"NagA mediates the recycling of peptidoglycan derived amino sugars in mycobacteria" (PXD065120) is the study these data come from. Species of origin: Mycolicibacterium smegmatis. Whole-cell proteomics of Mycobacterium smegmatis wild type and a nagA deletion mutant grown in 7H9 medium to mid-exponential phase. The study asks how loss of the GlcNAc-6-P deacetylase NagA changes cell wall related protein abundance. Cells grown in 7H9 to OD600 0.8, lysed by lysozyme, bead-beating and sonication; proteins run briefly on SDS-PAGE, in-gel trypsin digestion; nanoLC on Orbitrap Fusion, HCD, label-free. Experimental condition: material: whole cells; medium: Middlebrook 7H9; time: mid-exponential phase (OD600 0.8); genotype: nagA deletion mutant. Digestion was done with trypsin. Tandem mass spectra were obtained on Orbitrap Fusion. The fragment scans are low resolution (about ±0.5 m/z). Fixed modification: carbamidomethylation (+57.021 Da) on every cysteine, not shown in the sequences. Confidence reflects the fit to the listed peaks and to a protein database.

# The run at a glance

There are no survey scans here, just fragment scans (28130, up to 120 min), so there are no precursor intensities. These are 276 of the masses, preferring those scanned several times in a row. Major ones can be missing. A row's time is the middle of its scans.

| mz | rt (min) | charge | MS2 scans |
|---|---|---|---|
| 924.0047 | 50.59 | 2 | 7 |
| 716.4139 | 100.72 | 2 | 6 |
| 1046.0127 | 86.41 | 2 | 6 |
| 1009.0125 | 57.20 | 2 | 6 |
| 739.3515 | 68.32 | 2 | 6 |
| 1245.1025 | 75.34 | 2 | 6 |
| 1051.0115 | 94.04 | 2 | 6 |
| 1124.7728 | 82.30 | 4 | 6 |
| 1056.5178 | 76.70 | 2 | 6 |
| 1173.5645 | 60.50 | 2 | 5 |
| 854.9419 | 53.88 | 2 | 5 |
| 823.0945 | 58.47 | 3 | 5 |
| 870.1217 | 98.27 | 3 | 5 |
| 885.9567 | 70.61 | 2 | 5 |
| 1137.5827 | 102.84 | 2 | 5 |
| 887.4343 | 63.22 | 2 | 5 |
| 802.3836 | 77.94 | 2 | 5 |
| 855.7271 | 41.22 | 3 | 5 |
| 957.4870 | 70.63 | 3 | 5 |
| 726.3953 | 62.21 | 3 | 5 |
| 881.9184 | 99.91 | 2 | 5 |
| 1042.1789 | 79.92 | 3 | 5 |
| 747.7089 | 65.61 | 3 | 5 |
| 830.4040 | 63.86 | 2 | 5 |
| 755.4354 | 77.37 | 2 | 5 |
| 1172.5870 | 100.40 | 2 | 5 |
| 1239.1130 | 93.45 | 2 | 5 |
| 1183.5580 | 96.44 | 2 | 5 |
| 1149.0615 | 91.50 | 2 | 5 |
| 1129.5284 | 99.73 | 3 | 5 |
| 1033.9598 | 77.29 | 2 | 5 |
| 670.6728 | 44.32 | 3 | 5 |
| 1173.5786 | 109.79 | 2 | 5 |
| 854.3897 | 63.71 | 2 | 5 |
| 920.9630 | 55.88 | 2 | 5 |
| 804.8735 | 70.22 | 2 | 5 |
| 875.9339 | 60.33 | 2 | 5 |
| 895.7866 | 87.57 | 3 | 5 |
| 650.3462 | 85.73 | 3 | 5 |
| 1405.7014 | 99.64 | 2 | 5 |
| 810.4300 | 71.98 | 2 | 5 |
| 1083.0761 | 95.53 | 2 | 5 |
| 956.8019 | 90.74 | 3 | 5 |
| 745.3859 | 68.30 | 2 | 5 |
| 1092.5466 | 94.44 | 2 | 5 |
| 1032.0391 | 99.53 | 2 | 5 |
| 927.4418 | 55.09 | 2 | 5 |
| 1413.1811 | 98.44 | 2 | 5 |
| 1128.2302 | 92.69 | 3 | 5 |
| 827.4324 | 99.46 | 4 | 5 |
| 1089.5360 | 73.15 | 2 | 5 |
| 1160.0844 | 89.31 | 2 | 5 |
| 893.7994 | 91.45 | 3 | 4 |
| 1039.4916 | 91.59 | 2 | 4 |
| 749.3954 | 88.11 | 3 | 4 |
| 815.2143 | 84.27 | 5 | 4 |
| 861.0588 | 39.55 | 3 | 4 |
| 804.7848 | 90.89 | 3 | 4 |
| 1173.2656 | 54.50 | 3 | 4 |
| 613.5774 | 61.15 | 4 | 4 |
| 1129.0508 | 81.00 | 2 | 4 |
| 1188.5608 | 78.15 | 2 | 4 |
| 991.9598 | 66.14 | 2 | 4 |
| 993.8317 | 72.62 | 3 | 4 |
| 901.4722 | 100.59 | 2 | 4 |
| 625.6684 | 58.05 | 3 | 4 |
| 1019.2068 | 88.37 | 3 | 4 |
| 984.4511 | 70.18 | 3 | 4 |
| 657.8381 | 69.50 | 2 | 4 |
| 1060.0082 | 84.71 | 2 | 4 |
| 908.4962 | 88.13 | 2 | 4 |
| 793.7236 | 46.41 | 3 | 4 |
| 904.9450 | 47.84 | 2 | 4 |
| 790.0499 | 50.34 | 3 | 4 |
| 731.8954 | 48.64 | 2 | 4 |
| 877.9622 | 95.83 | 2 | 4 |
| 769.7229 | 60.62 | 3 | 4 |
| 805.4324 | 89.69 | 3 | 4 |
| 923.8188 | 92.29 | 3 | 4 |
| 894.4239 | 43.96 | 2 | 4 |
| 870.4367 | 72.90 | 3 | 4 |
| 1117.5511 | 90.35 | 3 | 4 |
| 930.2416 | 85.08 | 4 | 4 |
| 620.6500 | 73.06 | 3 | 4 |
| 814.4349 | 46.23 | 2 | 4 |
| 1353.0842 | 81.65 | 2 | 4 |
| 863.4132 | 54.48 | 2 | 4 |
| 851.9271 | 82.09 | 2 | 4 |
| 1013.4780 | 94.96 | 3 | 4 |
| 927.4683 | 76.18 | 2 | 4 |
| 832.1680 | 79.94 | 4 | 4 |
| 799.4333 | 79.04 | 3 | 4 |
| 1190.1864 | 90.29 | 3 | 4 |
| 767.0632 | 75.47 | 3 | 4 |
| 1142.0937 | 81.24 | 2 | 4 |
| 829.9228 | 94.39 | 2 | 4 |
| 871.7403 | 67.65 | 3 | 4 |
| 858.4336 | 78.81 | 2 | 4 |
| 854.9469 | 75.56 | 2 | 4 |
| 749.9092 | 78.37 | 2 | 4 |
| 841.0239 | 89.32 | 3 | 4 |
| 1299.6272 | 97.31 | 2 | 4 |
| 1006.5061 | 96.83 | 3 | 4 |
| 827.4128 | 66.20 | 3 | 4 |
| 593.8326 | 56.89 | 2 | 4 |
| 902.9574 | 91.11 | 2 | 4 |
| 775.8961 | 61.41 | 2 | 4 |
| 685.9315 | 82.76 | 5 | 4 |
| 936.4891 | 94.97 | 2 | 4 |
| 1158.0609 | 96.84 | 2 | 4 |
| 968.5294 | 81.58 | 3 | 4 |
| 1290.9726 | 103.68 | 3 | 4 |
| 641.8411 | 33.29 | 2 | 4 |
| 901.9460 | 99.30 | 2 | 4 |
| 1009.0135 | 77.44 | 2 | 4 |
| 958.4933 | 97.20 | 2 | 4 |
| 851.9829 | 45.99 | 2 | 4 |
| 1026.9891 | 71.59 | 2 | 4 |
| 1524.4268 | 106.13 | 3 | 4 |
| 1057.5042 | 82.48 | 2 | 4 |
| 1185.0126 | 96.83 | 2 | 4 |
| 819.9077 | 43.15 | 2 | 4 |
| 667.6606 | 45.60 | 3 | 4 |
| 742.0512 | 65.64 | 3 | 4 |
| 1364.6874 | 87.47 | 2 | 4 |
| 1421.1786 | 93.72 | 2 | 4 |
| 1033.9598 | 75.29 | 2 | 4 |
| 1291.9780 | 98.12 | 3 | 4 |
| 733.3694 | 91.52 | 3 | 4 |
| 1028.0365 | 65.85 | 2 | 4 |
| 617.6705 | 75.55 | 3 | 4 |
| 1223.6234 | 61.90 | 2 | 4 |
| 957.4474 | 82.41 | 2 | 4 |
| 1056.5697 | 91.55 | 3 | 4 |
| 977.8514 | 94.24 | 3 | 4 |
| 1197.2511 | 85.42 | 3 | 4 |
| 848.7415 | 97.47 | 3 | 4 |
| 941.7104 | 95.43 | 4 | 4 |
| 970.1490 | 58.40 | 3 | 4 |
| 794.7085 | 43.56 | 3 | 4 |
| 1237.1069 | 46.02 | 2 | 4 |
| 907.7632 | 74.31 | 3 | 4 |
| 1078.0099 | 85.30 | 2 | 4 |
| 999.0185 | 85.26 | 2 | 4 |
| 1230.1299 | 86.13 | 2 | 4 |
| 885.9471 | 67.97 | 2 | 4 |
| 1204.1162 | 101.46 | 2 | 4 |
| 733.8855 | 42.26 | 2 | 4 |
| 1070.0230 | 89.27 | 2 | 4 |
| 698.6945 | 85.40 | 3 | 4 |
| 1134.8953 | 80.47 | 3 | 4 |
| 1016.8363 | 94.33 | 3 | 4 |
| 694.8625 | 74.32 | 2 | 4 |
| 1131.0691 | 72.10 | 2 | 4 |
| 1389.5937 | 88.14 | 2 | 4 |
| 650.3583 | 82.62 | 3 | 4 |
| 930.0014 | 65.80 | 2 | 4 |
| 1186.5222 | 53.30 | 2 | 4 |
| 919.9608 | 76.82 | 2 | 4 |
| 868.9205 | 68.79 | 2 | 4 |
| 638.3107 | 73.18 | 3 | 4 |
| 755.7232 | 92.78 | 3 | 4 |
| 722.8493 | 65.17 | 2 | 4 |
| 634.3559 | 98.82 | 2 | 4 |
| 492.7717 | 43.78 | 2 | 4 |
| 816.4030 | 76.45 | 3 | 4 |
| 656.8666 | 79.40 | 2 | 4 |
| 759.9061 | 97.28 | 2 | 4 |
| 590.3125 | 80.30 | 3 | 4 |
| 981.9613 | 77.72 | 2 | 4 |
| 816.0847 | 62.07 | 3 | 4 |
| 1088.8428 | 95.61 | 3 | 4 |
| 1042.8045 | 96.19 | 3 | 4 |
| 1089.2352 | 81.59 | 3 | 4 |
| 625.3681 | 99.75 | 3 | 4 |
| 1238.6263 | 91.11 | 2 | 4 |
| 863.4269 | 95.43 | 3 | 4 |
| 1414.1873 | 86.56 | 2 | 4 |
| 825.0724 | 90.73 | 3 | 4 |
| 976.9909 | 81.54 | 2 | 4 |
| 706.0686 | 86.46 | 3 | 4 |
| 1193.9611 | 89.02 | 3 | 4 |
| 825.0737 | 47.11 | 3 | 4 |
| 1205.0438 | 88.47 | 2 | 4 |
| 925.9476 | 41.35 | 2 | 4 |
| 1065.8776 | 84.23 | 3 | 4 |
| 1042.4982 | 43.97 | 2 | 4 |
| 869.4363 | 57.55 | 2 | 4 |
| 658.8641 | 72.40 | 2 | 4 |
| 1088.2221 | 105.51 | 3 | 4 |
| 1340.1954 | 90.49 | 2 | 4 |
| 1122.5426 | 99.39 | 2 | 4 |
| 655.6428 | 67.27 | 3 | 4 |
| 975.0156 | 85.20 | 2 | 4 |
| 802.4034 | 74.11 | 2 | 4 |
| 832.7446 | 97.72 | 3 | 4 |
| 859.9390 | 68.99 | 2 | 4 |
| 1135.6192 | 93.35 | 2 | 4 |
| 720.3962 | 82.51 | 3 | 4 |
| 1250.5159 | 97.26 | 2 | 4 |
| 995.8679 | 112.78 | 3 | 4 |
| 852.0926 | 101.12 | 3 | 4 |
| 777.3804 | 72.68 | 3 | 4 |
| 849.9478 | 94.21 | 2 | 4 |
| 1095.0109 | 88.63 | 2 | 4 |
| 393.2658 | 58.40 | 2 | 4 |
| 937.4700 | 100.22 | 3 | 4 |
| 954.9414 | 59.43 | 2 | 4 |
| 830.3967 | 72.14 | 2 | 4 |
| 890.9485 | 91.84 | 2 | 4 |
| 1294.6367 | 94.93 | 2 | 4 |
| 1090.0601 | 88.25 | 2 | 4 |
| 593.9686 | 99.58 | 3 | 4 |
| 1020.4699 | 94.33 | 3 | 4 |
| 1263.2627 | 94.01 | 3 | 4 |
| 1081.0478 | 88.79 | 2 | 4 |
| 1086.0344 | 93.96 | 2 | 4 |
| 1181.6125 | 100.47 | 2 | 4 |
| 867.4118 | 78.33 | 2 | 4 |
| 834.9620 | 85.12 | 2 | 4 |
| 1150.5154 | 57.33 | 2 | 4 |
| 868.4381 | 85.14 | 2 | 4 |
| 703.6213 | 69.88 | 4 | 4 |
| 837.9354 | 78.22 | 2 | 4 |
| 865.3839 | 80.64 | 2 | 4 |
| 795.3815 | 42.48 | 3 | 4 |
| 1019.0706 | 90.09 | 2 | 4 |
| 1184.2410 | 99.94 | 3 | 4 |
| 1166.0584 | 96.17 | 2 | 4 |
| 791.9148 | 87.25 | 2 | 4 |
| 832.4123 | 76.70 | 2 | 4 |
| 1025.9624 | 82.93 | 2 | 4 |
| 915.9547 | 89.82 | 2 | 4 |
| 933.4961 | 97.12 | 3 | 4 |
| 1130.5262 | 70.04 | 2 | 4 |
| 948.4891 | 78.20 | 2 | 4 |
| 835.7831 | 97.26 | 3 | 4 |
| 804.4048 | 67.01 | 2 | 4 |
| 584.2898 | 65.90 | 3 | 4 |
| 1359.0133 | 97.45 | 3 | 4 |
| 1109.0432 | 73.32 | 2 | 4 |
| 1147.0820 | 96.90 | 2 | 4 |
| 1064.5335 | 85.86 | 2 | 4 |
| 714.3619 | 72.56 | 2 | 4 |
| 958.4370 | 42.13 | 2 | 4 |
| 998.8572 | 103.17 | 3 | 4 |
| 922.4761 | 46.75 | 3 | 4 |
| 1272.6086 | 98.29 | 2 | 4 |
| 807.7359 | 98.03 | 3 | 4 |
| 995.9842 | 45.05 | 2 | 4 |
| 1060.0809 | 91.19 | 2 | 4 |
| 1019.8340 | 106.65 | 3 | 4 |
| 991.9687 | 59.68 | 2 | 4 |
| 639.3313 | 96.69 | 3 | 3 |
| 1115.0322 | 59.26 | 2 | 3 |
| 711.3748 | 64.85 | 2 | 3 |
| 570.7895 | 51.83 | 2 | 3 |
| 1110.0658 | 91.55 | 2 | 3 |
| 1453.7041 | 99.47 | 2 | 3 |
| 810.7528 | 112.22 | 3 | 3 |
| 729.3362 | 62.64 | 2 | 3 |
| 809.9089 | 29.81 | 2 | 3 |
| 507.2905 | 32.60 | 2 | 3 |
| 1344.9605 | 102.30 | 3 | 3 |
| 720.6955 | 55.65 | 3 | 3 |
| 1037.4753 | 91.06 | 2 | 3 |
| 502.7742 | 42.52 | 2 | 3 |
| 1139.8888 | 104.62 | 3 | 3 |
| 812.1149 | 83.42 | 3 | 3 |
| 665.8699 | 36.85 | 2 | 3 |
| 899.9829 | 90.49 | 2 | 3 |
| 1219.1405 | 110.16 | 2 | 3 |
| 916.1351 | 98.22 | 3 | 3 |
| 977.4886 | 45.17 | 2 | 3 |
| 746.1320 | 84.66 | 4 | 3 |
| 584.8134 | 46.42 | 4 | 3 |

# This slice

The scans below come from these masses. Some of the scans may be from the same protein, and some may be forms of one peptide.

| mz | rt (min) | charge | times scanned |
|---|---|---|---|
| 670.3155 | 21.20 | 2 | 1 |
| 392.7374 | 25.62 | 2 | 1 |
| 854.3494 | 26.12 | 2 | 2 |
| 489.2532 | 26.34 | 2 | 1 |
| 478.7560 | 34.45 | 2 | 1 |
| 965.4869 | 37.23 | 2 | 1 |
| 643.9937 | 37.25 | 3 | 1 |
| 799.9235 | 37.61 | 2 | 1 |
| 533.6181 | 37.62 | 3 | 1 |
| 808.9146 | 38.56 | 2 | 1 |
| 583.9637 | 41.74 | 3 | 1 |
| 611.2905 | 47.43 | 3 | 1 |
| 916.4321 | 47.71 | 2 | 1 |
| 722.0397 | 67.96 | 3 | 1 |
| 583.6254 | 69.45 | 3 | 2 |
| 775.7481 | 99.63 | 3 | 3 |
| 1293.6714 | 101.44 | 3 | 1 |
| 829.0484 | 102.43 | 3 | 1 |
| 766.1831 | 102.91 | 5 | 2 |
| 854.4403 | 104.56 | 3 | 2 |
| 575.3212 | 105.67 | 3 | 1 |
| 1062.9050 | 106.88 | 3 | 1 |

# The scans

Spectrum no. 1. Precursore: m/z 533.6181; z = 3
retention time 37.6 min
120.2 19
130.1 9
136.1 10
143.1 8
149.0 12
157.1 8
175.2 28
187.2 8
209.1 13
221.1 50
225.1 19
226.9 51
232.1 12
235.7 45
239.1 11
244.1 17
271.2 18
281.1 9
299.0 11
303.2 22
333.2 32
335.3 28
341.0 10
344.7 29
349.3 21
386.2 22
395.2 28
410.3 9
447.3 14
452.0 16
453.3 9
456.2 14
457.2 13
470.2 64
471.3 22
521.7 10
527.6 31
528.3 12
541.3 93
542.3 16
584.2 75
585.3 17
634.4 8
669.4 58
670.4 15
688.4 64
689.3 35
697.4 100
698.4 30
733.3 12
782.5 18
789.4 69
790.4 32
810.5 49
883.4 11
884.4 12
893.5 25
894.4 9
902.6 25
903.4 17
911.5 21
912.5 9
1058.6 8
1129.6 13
Proposed sequence: SRPGEGILTFAHTGR [0.99]
Assigned peaks: y1 = 175.2, y2 = 232.1, y3 = 333.2, y4 = 470.2, y4 2+ = 235.7, y5 = 541.3, y5 2+ = 271.2, y6 = 688.4, y6 2+ = 344.7, y7 = 789.4, y7 2+ = 395.2, y8 = 902.6, y8 2+ = 452.0, b2 = 244.1, b6 = 584.2, b7 = 697.4, b7 2+ = 349.3, b8 = 810.5, b9 = 911.5, b9 2+ = 456.2, b10 = 1058.6, b11 = 1129.6, y1-H2O = 157.1, y7-H2O 2+ = 386.2, b9-H2O = 893.5, precursor-H2O 3+ = 527.6, immonium F = 120.2, y4 isotope = 471.3, y5 isotope = 542.3, b6 isotope = 585.3, y6 isotope = 689.3, b7 isotope = 698.4, y7 isotope = 790.4, b9-H2O isotope = 894.4, y8 isotope = 903.4, b9 isotope = 912.5

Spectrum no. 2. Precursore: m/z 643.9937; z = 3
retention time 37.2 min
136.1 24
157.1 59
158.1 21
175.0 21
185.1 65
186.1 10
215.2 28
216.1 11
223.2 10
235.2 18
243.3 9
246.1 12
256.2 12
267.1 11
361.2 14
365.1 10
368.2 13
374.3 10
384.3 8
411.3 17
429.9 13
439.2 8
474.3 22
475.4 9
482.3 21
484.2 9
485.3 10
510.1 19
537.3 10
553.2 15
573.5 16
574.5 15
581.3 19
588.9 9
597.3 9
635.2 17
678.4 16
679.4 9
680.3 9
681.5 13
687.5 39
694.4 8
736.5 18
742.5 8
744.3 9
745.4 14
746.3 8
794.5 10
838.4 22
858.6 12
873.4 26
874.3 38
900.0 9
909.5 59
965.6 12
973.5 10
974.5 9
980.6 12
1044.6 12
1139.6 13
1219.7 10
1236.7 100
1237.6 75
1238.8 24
Proposed sequence: IAAATEHPSSGTAYVLGER [0.99]
Assigned peaks: y1 = 175.0, y3 = 361.2, y4 = 474.3, y5 = 573.5, y6 = 736.5, y11 = 1139.6, y12 = 1236.7, y13 2+ = 687.5, y17 2+ = 873.4, b2 = 185.1, b3 = 256.2, b7 = 694.4, b13-H2O 2+ = 588.9, a2 or y1-H2O = 157.1, y9 or b10 = 965.6, immonium Y = 136.1, y4 isotope = 475.4, y12 isotope = 1237.6

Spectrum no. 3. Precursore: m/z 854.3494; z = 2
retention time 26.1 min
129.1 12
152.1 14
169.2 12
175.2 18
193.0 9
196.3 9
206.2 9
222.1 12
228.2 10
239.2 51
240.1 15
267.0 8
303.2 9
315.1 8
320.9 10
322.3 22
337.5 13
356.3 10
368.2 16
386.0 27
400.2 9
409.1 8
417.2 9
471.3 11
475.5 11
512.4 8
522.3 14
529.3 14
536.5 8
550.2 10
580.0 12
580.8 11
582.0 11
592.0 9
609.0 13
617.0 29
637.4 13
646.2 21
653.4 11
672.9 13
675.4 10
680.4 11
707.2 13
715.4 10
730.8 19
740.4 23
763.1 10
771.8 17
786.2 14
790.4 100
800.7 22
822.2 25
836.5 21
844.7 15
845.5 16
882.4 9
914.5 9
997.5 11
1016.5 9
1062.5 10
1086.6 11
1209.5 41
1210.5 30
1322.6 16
Proposed sequence: THM[+15.9949]LPDDNDDEAYR [0.99]
Assigned peaks: y1 = 175.2, y3 = 409.1, y5 = 653.4, y7 = 882.4, y8 = 997.5, y10 = 1209.5, y11 = 1322.6, b2 = 239.2, b3-H2O = 368.2, a4 = 471.3, precursor-H2O 2+ = 845.5, y10 isotope = 1210.5

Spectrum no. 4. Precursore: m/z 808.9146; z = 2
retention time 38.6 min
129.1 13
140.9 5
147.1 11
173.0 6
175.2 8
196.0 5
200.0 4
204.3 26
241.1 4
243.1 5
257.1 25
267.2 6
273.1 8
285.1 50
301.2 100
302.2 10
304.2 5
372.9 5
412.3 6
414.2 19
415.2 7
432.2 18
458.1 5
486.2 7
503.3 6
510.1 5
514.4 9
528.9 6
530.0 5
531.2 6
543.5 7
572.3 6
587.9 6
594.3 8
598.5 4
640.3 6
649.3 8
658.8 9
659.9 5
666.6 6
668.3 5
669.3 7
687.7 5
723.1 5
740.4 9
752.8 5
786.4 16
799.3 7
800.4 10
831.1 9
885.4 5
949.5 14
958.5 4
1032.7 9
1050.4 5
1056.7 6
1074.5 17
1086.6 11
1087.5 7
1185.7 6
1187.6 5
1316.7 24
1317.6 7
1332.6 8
Proposed sequence: HFFVHYKDLEPGK [0.99]
Assigned peaks: y1 = 147.1, y2 = 204.3, y3 = 301.2, y7 = 786.4, y8 = 949.5, y9 = 1086.6, y10 = 1185.7, y11 = 1332.6, y12 2+ = 740.4, b2 = 285.1, b3 = 432.2, b4 = 531.2, b5 = 668.3, b8 = 1074.5, b9 = 1187.6, b10 = 1316.7, b10 2+ = 658.8, y1-H2O = 129.1, y4-H2O = 412.3, b2-H2O = 267.2, b3-H2O = 414.2, a2 = 257.1, a4 = 503.3, b3-H2O isotope = 415.2, y9 isotope = 1087.5, b10 isotope = 1317.6

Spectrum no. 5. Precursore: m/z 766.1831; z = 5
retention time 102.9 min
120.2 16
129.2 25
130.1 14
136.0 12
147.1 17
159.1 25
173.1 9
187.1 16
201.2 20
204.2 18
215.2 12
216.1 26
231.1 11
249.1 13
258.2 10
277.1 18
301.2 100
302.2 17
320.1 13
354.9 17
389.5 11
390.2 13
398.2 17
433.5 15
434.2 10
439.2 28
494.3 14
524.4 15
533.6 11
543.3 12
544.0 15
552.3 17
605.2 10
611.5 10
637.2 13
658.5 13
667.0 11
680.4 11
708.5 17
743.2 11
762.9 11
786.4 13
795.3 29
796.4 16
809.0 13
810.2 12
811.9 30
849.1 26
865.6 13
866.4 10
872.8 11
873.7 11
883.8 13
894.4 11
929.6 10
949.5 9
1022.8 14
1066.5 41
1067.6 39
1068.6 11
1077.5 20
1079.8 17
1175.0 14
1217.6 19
Relative to scan 4, the neutral mass is about 2210.06 Da heavier. Shared peaks include that scan's y1, y2, y3, y7 and y8.
Proposed sequence: WDHIQDVGDISQFELDAIKHFFVHYKDLEPGK [0.99]
Assigned peaks: y1 = 147.1, y2 = 204.2, y3 = 301.2, y5 = 543.3, y6 = 658.5, y7 = 786.4, y8 = 949.5, y9 2+ = 544.0, y11 2+ = 667.0, y13 2+ = 809.0, y15 2+ = 929.6, y17 2+ = 1022.8, y20 2+ = 1217.6, y20 3+ = 811.9, b3 = 439.2, b4 = 552.3, b5 = 680.4, b6 = 795.3, b6 2+ = 398.2, b7 = 894.4, b9 = 1066.5, y1-H2O = 129.2, y2-NH3 = 187.1, immonium F = 120.2, immonium Y = 136.0, immonium W = 159.1, b6 isotope = 796.4

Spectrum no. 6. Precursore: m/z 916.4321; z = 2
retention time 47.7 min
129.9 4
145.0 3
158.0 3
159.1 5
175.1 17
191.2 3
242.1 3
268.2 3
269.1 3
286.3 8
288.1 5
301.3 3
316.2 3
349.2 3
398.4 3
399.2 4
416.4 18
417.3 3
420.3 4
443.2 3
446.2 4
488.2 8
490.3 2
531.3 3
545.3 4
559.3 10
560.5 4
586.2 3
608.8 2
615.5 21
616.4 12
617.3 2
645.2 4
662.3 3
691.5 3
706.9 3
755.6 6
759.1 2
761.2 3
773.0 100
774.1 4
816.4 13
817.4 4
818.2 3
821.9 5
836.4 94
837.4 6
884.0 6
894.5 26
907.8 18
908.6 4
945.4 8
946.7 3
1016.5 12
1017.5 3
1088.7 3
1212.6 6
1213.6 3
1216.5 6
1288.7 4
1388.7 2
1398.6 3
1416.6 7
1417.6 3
Proposed sequence: TADWEGRAEAEAELQR [0.99]
Assigned peaks: y1 = 175.1, y3 = 416.4, y4 = 545.3, y5 = 616.4, y8 = 945.4, y9 = 1016.5, y11 2+ = 615.5, y13 2+ = 773.0, b3 = 288.1, b11 = 1216.5, b13 = 1416.6, y1-NH3 = 158.0, y2-NH3 = 286.3, y3-NH3 = 399.2, y11-NH3 = 1212.6, b13-H2O = 1398.6, a4 = 446.2, a13 = 1388.7, b7 or y7 = 816.4, immonium W = 159.1, y3 isotope = 417.3, y5 isotope = 617.3, y9 isotope = 1017.5, y11-NH3 isotope = 1213.6, b13 isotope = 1417.6

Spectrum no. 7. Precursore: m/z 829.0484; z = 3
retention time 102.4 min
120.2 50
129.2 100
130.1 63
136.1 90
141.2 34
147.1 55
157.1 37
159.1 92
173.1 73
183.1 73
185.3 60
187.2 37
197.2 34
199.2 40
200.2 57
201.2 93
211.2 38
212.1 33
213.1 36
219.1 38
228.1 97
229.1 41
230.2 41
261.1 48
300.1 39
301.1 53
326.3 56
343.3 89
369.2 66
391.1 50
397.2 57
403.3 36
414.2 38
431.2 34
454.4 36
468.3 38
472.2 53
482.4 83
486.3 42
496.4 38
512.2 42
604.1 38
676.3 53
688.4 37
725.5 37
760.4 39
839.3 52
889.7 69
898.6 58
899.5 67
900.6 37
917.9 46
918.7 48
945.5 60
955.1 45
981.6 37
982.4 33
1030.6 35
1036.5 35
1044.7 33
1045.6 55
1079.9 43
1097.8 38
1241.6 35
Proposed sequence: LNDAYWSDAHAFLAAYDGLDEK [0.99]
Assigned peaks: y1 = 147.1, y3 = 391.1, y6 = 676.3, y7 = 839.3, y9 = 981.6, y11 = 1241.6, y13 2+ = 725.5, y17 2+ = 955.1, b2 = 228.1, b4 = 414.2, a2 = 200.2, b9 or y18 2+ = 1036.5, immonium Y = 136.1, immonium W = 159.1

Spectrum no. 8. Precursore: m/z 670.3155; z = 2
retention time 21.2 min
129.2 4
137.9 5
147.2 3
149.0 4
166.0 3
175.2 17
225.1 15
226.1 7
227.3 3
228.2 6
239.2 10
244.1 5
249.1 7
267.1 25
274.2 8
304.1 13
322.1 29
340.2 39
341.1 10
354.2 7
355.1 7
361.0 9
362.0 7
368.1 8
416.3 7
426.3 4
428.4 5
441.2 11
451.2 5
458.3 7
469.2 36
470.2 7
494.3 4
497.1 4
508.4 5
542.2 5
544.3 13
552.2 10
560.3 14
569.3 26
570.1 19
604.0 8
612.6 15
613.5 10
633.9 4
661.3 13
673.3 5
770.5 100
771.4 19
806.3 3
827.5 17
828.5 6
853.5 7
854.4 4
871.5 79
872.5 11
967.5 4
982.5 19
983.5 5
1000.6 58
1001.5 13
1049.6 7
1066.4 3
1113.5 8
Proposed sequence: DSHETPEQAAVR [0.99]
Assigned peaks: y1 = 175.2, y2 = 274.2, y4 = 416.3, y5 = 544.3, y6 = 673.3, y7 = 770.5, y8 = 871.5, y9 = 1000.6, y10 2+ = 569.3, b3 = 340.2, b4 = 469.2, b10 = 1066.4, y8-H2O = 853.5, y9-H2O = 982.5, y10-H2O 2+ = 560.3, b3-H2O = 322.1, b4-H2O = 451.2, b5-H2O = 552.2, b10-NH3 = 1049.6, a4 = 441.2, a5 = 542.2, a9 = 967.5, precursor-H2O 2+ = 661.3, b4 isotope = 470.2, y7 isotope = 771.4, y8 isotope = 872.5, y9 isotope = 1001.5

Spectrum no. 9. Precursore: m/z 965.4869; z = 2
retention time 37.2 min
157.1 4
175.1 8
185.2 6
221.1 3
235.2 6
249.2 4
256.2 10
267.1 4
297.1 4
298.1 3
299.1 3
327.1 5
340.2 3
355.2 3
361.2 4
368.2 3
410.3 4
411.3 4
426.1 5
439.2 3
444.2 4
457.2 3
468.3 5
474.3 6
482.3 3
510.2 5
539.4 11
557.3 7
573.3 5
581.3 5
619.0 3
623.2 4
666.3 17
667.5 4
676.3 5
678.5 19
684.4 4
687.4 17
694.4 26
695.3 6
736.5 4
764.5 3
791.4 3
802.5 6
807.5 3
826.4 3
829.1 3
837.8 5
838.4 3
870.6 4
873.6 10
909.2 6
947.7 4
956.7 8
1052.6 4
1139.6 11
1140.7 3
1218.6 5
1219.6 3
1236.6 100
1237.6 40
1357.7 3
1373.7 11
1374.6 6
The same neutral mass as scan 2, in a different charge state and at about the same time. The peaks in common include scan 2's y3, y4, y5, y6, y11, y12, y13 2+ and y17 2+.
Proposed sequence: IAAATEHPSSGTAYVLGER [0.99]
Assigned peaks: y1 = 175.1, y3 = 361.2, y4 = 474.3, y5 = 573.3, y6 = 736.5, y7 = 807.5, y10 = 1052.6, y11 = 1139.6, y12 = 1236.6, y12 2+ = 619.0, y13 = 1373.7, y13 2+ = 687.4, y15 2+ = 802.5, y17 2+ = 873.6, b2 = 185.2, b3 = 256.2, b4 = 327.1, b6 = 557.3, b7 = 694.4, b8 = 791.4, b14 = 1357.7, y12-H2O = 1218.6, y13-H2O 2+ = 678.5, b5-H2O = 410.3, b6-H2O = 539.4, b7-H2O = 676.3, a7 = 666.3, precursor-H2O 2+ = 956.7, b7 isotope = 695.3, y11 isotope = 1140.7, y12 isotope = 1237.6, y13 isotope = 1374.6

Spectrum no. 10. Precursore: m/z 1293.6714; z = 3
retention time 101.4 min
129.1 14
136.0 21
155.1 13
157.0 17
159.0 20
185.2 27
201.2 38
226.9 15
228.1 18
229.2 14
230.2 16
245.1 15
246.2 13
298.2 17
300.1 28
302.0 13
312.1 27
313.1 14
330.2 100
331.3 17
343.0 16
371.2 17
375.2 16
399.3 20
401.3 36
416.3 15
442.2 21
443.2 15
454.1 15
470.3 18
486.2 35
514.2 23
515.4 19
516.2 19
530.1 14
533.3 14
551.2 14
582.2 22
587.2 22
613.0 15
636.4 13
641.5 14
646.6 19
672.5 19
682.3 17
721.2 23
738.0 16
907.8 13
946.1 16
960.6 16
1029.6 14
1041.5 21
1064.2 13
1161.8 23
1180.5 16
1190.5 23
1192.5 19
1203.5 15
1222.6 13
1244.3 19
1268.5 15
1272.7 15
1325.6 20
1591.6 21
Proposed sequence: LTDLAADPDAPAMVLVTHHVEEIPVGFSHGLILSEGK [0.60]
Assigned peaks: y5 = 533.3, y35 3+ = 1222.6, b3 = 330.2, b5 = 514.2, b24 2+ = 1268.5, y1-H2O = 129.1, y5-NH3 = 516.2, y13-H2O = 1325.6, b3-H2O = 312.1, b7-H2O = 682.3, a5 = 486.2, y13 2+ or a7 = 672.5

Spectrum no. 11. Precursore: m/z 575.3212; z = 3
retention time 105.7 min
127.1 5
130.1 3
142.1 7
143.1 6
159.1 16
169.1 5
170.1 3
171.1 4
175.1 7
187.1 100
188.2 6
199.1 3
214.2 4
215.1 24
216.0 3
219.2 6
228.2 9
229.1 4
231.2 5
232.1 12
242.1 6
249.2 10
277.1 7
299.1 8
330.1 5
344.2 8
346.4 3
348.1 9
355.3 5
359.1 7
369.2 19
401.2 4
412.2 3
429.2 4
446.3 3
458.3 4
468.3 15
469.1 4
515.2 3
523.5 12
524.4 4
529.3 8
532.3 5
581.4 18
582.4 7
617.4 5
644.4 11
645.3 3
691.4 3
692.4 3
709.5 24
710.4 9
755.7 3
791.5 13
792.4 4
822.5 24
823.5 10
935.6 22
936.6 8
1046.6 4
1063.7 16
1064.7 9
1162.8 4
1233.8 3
Proposed sequence: DVEFAVQLLQLVHGR [0.99]
Assigned peaks: y1 = 175.1, y2 = 232.1, y3 = 369.2, y4 = 468.3, y5 = 581.4, y6 = 709.5, y7 = 822.5, y8 = 935.6, y9 = 1063.7, y9 2+ = 532.3, y10 = 1162.8, y11 = 1233.8, y11 2+ = 617.4, b2 = 215.1, b3 = 344.2, y2-H2O = 214.2, y9-NH3 = 1046.6, a2 = 187.1, y4 isotope = 469.1, y5 isotope = 582.4, y6 isotope = 710.4, y7 isotope = 823.5, y8 isotope = 936.6, y9 isotope = 1064.7

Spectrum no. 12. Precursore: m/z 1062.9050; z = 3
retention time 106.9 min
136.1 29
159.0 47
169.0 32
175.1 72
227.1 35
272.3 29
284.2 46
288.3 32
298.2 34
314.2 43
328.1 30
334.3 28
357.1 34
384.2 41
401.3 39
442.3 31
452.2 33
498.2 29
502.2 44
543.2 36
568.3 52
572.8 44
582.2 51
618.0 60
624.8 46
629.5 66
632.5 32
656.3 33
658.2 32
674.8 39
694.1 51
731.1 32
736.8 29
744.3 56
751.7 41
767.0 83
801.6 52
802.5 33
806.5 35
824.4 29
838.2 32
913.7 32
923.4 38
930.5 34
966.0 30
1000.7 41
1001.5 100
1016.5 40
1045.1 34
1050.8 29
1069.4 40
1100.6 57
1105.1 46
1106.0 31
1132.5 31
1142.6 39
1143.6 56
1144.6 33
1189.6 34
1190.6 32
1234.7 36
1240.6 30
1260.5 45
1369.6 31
Proposed sequence: VPALHNTSTLEALNAIGAAELVAEGDVELLR [0.99]
Assigned peaks: y1 = 175.1, y2 = 288.3, y3 = 401.3, y5 = 629.5, y6 = 744.3, y7 = 801.6, y8 = 930.5, y9 = 1001.5, y10 = 1100.6, b6 = 632.5, b12 = 1234.7, b12 2+ = 618.0, b15 2+ = 767.0, b19 2+ = 923.4, a2 = 169.0, y7 isotope = 802.5

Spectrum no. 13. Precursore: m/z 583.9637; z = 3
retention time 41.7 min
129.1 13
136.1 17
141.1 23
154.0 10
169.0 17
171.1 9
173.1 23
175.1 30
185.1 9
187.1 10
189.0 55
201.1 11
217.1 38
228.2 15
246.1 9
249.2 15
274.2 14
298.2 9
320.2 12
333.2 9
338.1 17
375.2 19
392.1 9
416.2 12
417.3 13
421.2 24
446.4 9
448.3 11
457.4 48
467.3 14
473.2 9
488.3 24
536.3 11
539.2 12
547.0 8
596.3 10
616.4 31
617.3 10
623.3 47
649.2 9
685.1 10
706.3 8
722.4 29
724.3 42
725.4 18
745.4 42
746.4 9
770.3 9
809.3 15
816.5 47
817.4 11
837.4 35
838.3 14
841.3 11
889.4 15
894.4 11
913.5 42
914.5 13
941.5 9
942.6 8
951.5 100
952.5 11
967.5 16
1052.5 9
Proposed sequence: EAHEEAGLPAEQLTVR [0.99]
Assigned peaks: y1 = 175.1, y2 = 274.2, y3 = 375.2, y4 = 488.3, y5 = 616.4, y6 = 745.4, y7 = 816.5, y8 = 913.5, y8 2+ = 457.4, b2 = 201.1, b3 = 338.1, b5 = 596.3, b7 = 724.3, b8 = 837.4, b7-H2O = 706.3, a2 = 173.1, y5 isotope = 617.3, b7 isotope = 725.4, y6 isotope = 746.4, y7 isotope = 817.4, b8 isotope = 838.3, y8 isotope = 914.5

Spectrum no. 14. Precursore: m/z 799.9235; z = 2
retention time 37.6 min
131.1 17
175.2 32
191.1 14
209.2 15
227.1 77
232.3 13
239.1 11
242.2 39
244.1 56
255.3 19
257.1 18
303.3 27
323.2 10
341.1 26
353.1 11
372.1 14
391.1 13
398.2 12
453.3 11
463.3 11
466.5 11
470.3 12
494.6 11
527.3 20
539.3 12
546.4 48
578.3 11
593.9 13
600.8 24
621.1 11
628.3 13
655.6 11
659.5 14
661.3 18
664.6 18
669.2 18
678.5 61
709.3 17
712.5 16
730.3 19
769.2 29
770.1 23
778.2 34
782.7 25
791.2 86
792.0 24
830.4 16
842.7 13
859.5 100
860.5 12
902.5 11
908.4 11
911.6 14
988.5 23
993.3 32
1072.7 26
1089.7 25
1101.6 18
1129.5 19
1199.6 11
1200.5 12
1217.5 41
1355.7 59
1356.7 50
Same neutral mass as scan 1, in a different charge state and at about the same time. Shared peaks include that scan's b2, b9, b11, y1, y4 and y8.
Proposed sequence: SRPGEGILTFAHTGR [0.99]
Assigned peaks: y1 = 175.2, y4 = 470.3, y8 = 902.5, y10 = 1072.7, y13 = 1355.7, y13 2+ = 678.5, b2 = 244.1, b3 = 341.1, b4 = 398.2, b5 = 527.3, b9 = 911.6, b11 = 1129.5, y4-NH3 = 453.3, b2-NH3 = 227.1, b3-H2O = 323.2, a11 = 1101.6, precursor-H2O 2+ = 791.2, y13 isotope = 1356.7

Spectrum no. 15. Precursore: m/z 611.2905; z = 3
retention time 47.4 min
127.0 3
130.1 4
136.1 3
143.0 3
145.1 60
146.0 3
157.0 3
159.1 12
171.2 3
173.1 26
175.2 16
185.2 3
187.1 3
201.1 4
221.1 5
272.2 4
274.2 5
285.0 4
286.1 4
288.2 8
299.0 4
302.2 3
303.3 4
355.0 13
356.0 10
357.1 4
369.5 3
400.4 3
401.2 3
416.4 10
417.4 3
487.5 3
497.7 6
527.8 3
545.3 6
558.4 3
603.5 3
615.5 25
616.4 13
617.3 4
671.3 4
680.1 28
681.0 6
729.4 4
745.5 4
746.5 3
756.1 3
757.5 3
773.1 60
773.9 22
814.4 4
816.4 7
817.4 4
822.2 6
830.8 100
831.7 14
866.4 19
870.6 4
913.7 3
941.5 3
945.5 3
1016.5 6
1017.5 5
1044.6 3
The same neutral mass as scan 6, at another charge and at about the same time. The peaks in common include that scan's b3, y1, y3, y4, y5, y8, y11 2+ and y13 2+.
Proposed sequence: TADWEGRAEAEAELQR [0.99]
Assigned peaks: y1 = 175.2, y2 = 303.3, y3 = 416.4, y4 = 545.3, y5 = 616.4, y6 = 745.5, y8 = 945.5, y11 2+ = 615.5, y12 2+ = 680.1, y13 2+ = 773.1, y14 2+ = 830.8, y15 2+ = 866.4, b2 = 173.1, b3 = 288.2, a2 = 145.1, immonium W = 159.1, y3 isotope = 417.4, y5 isotope = 617.3

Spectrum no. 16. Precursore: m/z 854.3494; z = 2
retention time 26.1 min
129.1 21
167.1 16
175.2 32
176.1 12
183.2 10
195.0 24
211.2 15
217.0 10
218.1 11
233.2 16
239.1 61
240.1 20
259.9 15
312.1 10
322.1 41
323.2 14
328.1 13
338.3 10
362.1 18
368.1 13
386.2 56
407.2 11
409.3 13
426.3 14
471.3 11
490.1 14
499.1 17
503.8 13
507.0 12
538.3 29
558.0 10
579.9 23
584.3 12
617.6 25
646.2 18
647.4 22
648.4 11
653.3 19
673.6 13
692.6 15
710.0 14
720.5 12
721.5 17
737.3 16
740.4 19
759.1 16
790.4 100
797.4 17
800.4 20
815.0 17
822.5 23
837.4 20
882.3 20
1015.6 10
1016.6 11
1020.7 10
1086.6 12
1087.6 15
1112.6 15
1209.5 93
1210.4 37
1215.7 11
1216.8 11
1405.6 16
The same precursor as scan 3 and at about the same time. Recurring here: scan 3's b2, y1, y3, y5, y7 and y10.
Proposed sequence: THM[+15.9949]LPDDNDDEAYR [0.99]
Assigned peaks: y1 = 175.2, y2 = 338.3, y3 = 409.3, y4 = 538.3, y5 = 653.3, y7 = 882.3, y10 = 1209.5, b2 = 239.1, b3 = 386.2, b3-H2O = 368.1, a2 = 211.2, b4 or y8 2+ = 499.1, y10 isotope = 1210.4

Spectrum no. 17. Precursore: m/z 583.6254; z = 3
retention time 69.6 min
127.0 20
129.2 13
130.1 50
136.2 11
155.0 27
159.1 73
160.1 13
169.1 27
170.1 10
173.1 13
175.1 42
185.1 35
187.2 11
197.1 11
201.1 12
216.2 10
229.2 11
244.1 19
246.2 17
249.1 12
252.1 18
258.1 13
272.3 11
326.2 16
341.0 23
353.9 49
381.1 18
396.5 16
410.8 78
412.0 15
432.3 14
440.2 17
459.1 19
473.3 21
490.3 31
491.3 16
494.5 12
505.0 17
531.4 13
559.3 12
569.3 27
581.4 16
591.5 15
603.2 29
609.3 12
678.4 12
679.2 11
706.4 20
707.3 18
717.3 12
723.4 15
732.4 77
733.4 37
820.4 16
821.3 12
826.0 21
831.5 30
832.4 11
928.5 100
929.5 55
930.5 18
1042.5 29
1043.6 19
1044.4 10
Proposed sequence: PGWVEHNPVEIWER as its M+1 isotope [0.90]
Assigned peaks: y1 = 175.1, y3 = 490.3, y4 = 603.2, y5 = 732.4, y6 = 831.5, y7 = 928.5, y8 = 1042.5, y13 2+ = 826.0, b2 = 155.0, b4 = 440.2, b5 = 569.3, b6 = 706.4, b6 2+ = 353.9, b7 = 820.4, b7 2+ = 410.8, b8 2+ = 459.1, y3-NH3 = 473.3, a2 = 127.0, a6 = 678.4, immonium W = 159.1, y5 isotope = 733.4, y6 isotope = 832.4, y7 isotope = 929.5, y8 isotope = 1043.6

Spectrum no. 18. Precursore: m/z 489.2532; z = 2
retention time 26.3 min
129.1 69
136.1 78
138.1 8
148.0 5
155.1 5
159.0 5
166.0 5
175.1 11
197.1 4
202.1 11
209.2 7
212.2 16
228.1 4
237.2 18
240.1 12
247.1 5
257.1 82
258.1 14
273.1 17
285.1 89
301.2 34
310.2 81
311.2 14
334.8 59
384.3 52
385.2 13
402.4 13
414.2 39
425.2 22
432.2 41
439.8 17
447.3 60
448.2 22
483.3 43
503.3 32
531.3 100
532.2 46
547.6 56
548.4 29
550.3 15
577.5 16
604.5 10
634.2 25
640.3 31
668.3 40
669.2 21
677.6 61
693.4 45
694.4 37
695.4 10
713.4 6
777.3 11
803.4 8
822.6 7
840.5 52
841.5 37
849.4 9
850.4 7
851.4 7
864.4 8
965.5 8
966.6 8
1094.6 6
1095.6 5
Against scan 4, this peptide measures about 639.32 Da lighter. Recurring here: that scan's b2, b3, b4 and b5. Shifted by that mass: that scan's y8 to 310.2 (y2 here), y9 to 447.3 (y3 here), y11 to 693.4 (y5 here).
Proposed sequence: HFFVHYK [0.99]
Assigned peaks: y2 = 310.2, y3 = 447.3, y5 = 693.4, y6 = 840.5, b2 = 285.1, b3 = 432.2, b4 = 531.3, b5 = 668.3, b5 2+ = 334.8, y1-H2O = 129.1, b3-H2O = 414.2, a2 = 257.1, a6 = 803.4, immonium Y = 136.1, y3 isotope = 448.2, b4 isotope = 532.2, b5 isotope = 669.2

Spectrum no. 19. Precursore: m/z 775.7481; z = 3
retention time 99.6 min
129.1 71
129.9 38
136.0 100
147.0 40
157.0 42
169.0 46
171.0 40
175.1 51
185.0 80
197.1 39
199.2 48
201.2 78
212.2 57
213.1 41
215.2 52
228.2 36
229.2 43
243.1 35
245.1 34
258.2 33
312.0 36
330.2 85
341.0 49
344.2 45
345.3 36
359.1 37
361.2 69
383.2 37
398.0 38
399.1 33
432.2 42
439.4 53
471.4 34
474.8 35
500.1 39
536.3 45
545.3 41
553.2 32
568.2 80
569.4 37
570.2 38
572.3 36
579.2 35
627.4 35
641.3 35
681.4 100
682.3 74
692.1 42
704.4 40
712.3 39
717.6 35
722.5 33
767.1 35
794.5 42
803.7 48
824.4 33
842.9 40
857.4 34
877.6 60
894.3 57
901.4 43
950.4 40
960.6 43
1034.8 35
Proposed sequence: QKTDLRMVVVDYLQLMTSGK [0.40]
Assigned peaks: y1 = 147.0, y8 = 877.6, a2 = 229.2, a3 = 330.2, b2 2+ or y1-H2O = 129.1, immonium Y = 136.0

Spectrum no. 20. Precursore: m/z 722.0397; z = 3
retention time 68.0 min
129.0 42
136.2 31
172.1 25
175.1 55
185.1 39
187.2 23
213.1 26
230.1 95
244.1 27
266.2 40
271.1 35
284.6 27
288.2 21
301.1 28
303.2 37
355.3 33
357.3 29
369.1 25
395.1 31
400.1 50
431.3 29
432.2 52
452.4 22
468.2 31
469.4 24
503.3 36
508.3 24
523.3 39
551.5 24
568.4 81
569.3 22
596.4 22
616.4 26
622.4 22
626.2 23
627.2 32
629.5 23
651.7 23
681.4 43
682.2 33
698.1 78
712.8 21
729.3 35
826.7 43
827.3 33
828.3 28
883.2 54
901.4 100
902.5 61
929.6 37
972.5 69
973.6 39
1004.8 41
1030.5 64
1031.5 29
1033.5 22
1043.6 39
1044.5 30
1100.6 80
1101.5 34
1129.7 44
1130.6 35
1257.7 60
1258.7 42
Proposed sequence: VGNELAWHQVTTFLHQQR [0.99]
Assigned peaks: y1 = 175.1, y2 = 303.2, y3 = 431.3, y4 = 568.4, y4 2+ = 284.6, y5 = 681.4, y7 = 929.6, y8 = 1030.5, y9 = 1129.7, y10 = 1257.7, y10 2+ = 629.5, y11 2+ = 698.1, y13 2+ = 826.7, y13 3+ = 551.5, y14 2+ = 883.2, y16 2+ = 1004.8, b3 = 271.1, b4 = 400.1, a2 = 129.0, y4 isotope = 569.3, y8 isotope = 1031.5, y9 isotope = 1130.6, y10 isotope = 1258.7

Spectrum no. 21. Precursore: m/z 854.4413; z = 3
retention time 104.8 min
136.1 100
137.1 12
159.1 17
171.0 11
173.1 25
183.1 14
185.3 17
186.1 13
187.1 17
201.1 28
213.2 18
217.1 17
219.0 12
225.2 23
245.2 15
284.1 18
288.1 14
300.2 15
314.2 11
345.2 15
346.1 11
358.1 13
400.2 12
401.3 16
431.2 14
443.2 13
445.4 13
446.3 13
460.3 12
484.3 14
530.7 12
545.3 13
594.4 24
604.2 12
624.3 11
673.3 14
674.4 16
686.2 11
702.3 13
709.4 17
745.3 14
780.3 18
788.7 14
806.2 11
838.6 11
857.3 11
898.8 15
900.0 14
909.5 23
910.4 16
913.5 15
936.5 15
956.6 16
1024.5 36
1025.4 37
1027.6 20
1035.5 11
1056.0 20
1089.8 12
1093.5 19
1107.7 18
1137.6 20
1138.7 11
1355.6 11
Proposed sequence: TVTVDDLTIDPANVAEYAQVTGLR [0.90]
Assigned peaks: y2 = 288.1, y3 = 345.2, y4 = 446.3, y5 = 545.3, y6 = 673.3, y10 = 1107.7, y14 2+ = 745.3, b2 = 201.1, b4 = 401.3, b13 = 1355.6, b22 2+ = 1137.6, b2-H2O = 183.1, b3-H2O = 284.1, a2 or y3 2+ = 173.1, y17 2+ or b17 2+ = 909.5, immonium Y = 136.1

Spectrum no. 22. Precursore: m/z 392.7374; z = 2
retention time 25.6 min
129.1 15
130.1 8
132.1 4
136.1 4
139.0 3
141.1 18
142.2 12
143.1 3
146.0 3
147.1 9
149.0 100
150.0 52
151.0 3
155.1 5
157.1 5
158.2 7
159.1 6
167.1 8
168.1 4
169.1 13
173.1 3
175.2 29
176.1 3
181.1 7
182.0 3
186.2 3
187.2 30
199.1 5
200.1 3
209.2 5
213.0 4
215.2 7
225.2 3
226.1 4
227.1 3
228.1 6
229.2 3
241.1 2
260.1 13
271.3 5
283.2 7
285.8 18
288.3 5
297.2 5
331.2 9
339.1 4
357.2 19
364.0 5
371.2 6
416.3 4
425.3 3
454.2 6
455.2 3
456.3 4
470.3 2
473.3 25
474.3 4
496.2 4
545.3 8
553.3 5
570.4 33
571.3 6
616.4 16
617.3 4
Proposed sequence: ITPGQIR [0.99]
Assigned peaks: y1 = 175.2, y2 = 288.3, y3 = 416.3, y4 = 473.3, y5 = 570.4, y5 2+ = 285.8, b2 = 215.2, a2 = 187.2, y4 isotope = 474.3, y5 isotope = 571.3

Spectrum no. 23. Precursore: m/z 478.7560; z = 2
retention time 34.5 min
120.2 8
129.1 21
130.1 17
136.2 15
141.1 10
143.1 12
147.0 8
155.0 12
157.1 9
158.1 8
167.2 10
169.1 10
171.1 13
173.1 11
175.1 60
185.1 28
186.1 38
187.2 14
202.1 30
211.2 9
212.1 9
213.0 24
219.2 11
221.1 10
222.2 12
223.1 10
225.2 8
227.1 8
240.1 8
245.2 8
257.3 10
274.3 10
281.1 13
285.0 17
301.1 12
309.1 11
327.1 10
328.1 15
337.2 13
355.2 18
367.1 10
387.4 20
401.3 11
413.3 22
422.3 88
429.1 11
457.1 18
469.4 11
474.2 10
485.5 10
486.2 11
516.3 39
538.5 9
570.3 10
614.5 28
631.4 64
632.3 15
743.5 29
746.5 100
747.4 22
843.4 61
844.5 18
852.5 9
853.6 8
Proposed sequence: IPDDEIVR [0.99]
Assigned peaks: y1 = 175.1, y2 = 274.3, y3 = 387.4, y4 = 516.3, y5 = 631.4, y6 = 746.5, y7 = 843.4, y7 2+ = 422.3, b2 = 211.2, b5 = 570.3, a4 or y7-H2O 2+ = 413.3, y5 isotope = 632.3, y6 isotope = 747.4, y7 isotope = 844.5

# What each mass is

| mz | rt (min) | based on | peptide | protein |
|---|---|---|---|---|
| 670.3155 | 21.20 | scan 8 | DSHETPEQAAVR | mutT3 |
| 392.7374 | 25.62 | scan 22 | ITPGQIR | MaoC-like dehydratase (I7F5F7) |
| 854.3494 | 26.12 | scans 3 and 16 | THM[+15.9949]LPDDNDDEAYR | glnE |
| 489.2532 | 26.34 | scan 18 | HFFVHYK | ppa |
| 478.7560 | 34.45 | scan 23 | IPDDEIVR | ABC-type molybdenum transport system, ATPase component (A0QRA5) |
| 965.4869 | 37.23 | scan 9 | IAAATEHPSSGTAYVLGER | ABC-type molybdenum transport system, ATPase component (A0QRA5) |
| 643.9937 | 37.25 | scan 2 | IAAATEHPSSGTAYVLGER | ABC-type molybdenum transport system, ATPase component (A0QRA5) |
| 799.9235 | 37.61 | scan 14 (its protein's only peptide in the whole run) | SRPGEGILTFAHTGR | MaoC-like dehydratase (I7FQM4) (rests on one peptide) |
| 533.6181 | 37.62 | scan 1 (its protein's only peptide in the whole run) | SRPGEGILTFAHTGR | MaoC-like dehydratase (I7FQM4) (rests on one peptide) |
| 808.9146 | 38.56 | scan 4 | HFFVHYKDLEPGK | ppa |
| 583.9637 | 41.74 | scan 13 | EAHEEAGLPAEQLTVR | mutT3 |
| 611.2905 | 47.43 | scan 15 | TADWEGRAEAEAELQR | ppa |
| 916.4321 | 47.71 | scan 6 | TADWEGRAEAEAELQR | ppa |
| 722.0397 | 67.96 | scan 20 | VGNELAWHQVTTFLHQQR | MaoC-like dehydratase (I7F5F7) |
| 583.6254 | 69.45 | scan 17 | PGWVEHNPVEIWER as its M+1 isotope | - |
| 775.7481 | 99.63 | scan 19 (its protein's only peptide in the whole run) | QKTDLRMVVVDYLQLMTSGK (only a guess) | Replicative DNA helicase (I7GCK4), if the peptide is right (rests on one peptide) |
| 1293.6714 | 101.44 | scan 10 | LTDLAADPDAPAMVLVTHHVEEIPVGFSHGLILSEGK (uncertain) | ABC-type molybdenum transport system, ATPase component (A0QRA5), if the peptide is right |
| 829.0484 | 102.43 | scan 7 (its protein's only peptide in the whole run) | LNDAYWSDAHAFLAAYDGLDEK | Transcriptional regulator (A0R217) (rests on one peptide) |
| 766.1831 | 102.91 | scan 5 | WDHIQDVGDISQFELDAIKHFFVHYKDLEPGK | ppa |
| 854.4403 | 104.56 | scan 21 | TVTVDDLTIDPANVAEYAQVTGLR | MaoC-like dehydratase (I7F5F7) |
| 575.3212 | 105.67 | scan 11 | DVEFAVQLLQLVHGR | glnE |
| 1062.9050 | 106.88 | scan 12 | VPALHNTSTLEALNAIGAAELVAEGDVELLR | glnE |

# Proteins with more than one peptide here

- Scans 2, 9 and 23: 2 peptides of ABC-type molybdenum transport system, ATPase component (MSMEG_1046, A0QRA5). These scans cover residues 60-78 and 102-109 of its 282 residues. Scan 10 may belong here too.
- Scans 3, 11, 12 and 16: 3 peptides of Bifunctional glutamine synthetase adenylyltransferase/adenylyl-removing enzyme (glnE, A0R082). These scans cover residues 370-384, 437-450 and 900-930 of its 999 residues.
- Scans 4, 5, 6, 15 and 18: 4 peptides of Inorganic pyrophosphatase (ppa, A0R597). These scans cover residues 102-133 and 137-152 of its 162 residues.
- Scans 8 and 13: 2 peptides of Mutator protein MutT3 (MutT/nudix family) (mutT3, I7FED3). These scans cover residues 62-89 of its 167 residues.
- Scans 20, 21 and 22: 3 peptides of MaoC-like dehydratase (MSMEI_0364, I7F5F7). These scans cover residues 36-59, 138-155 and 181-187 of its 285 residues.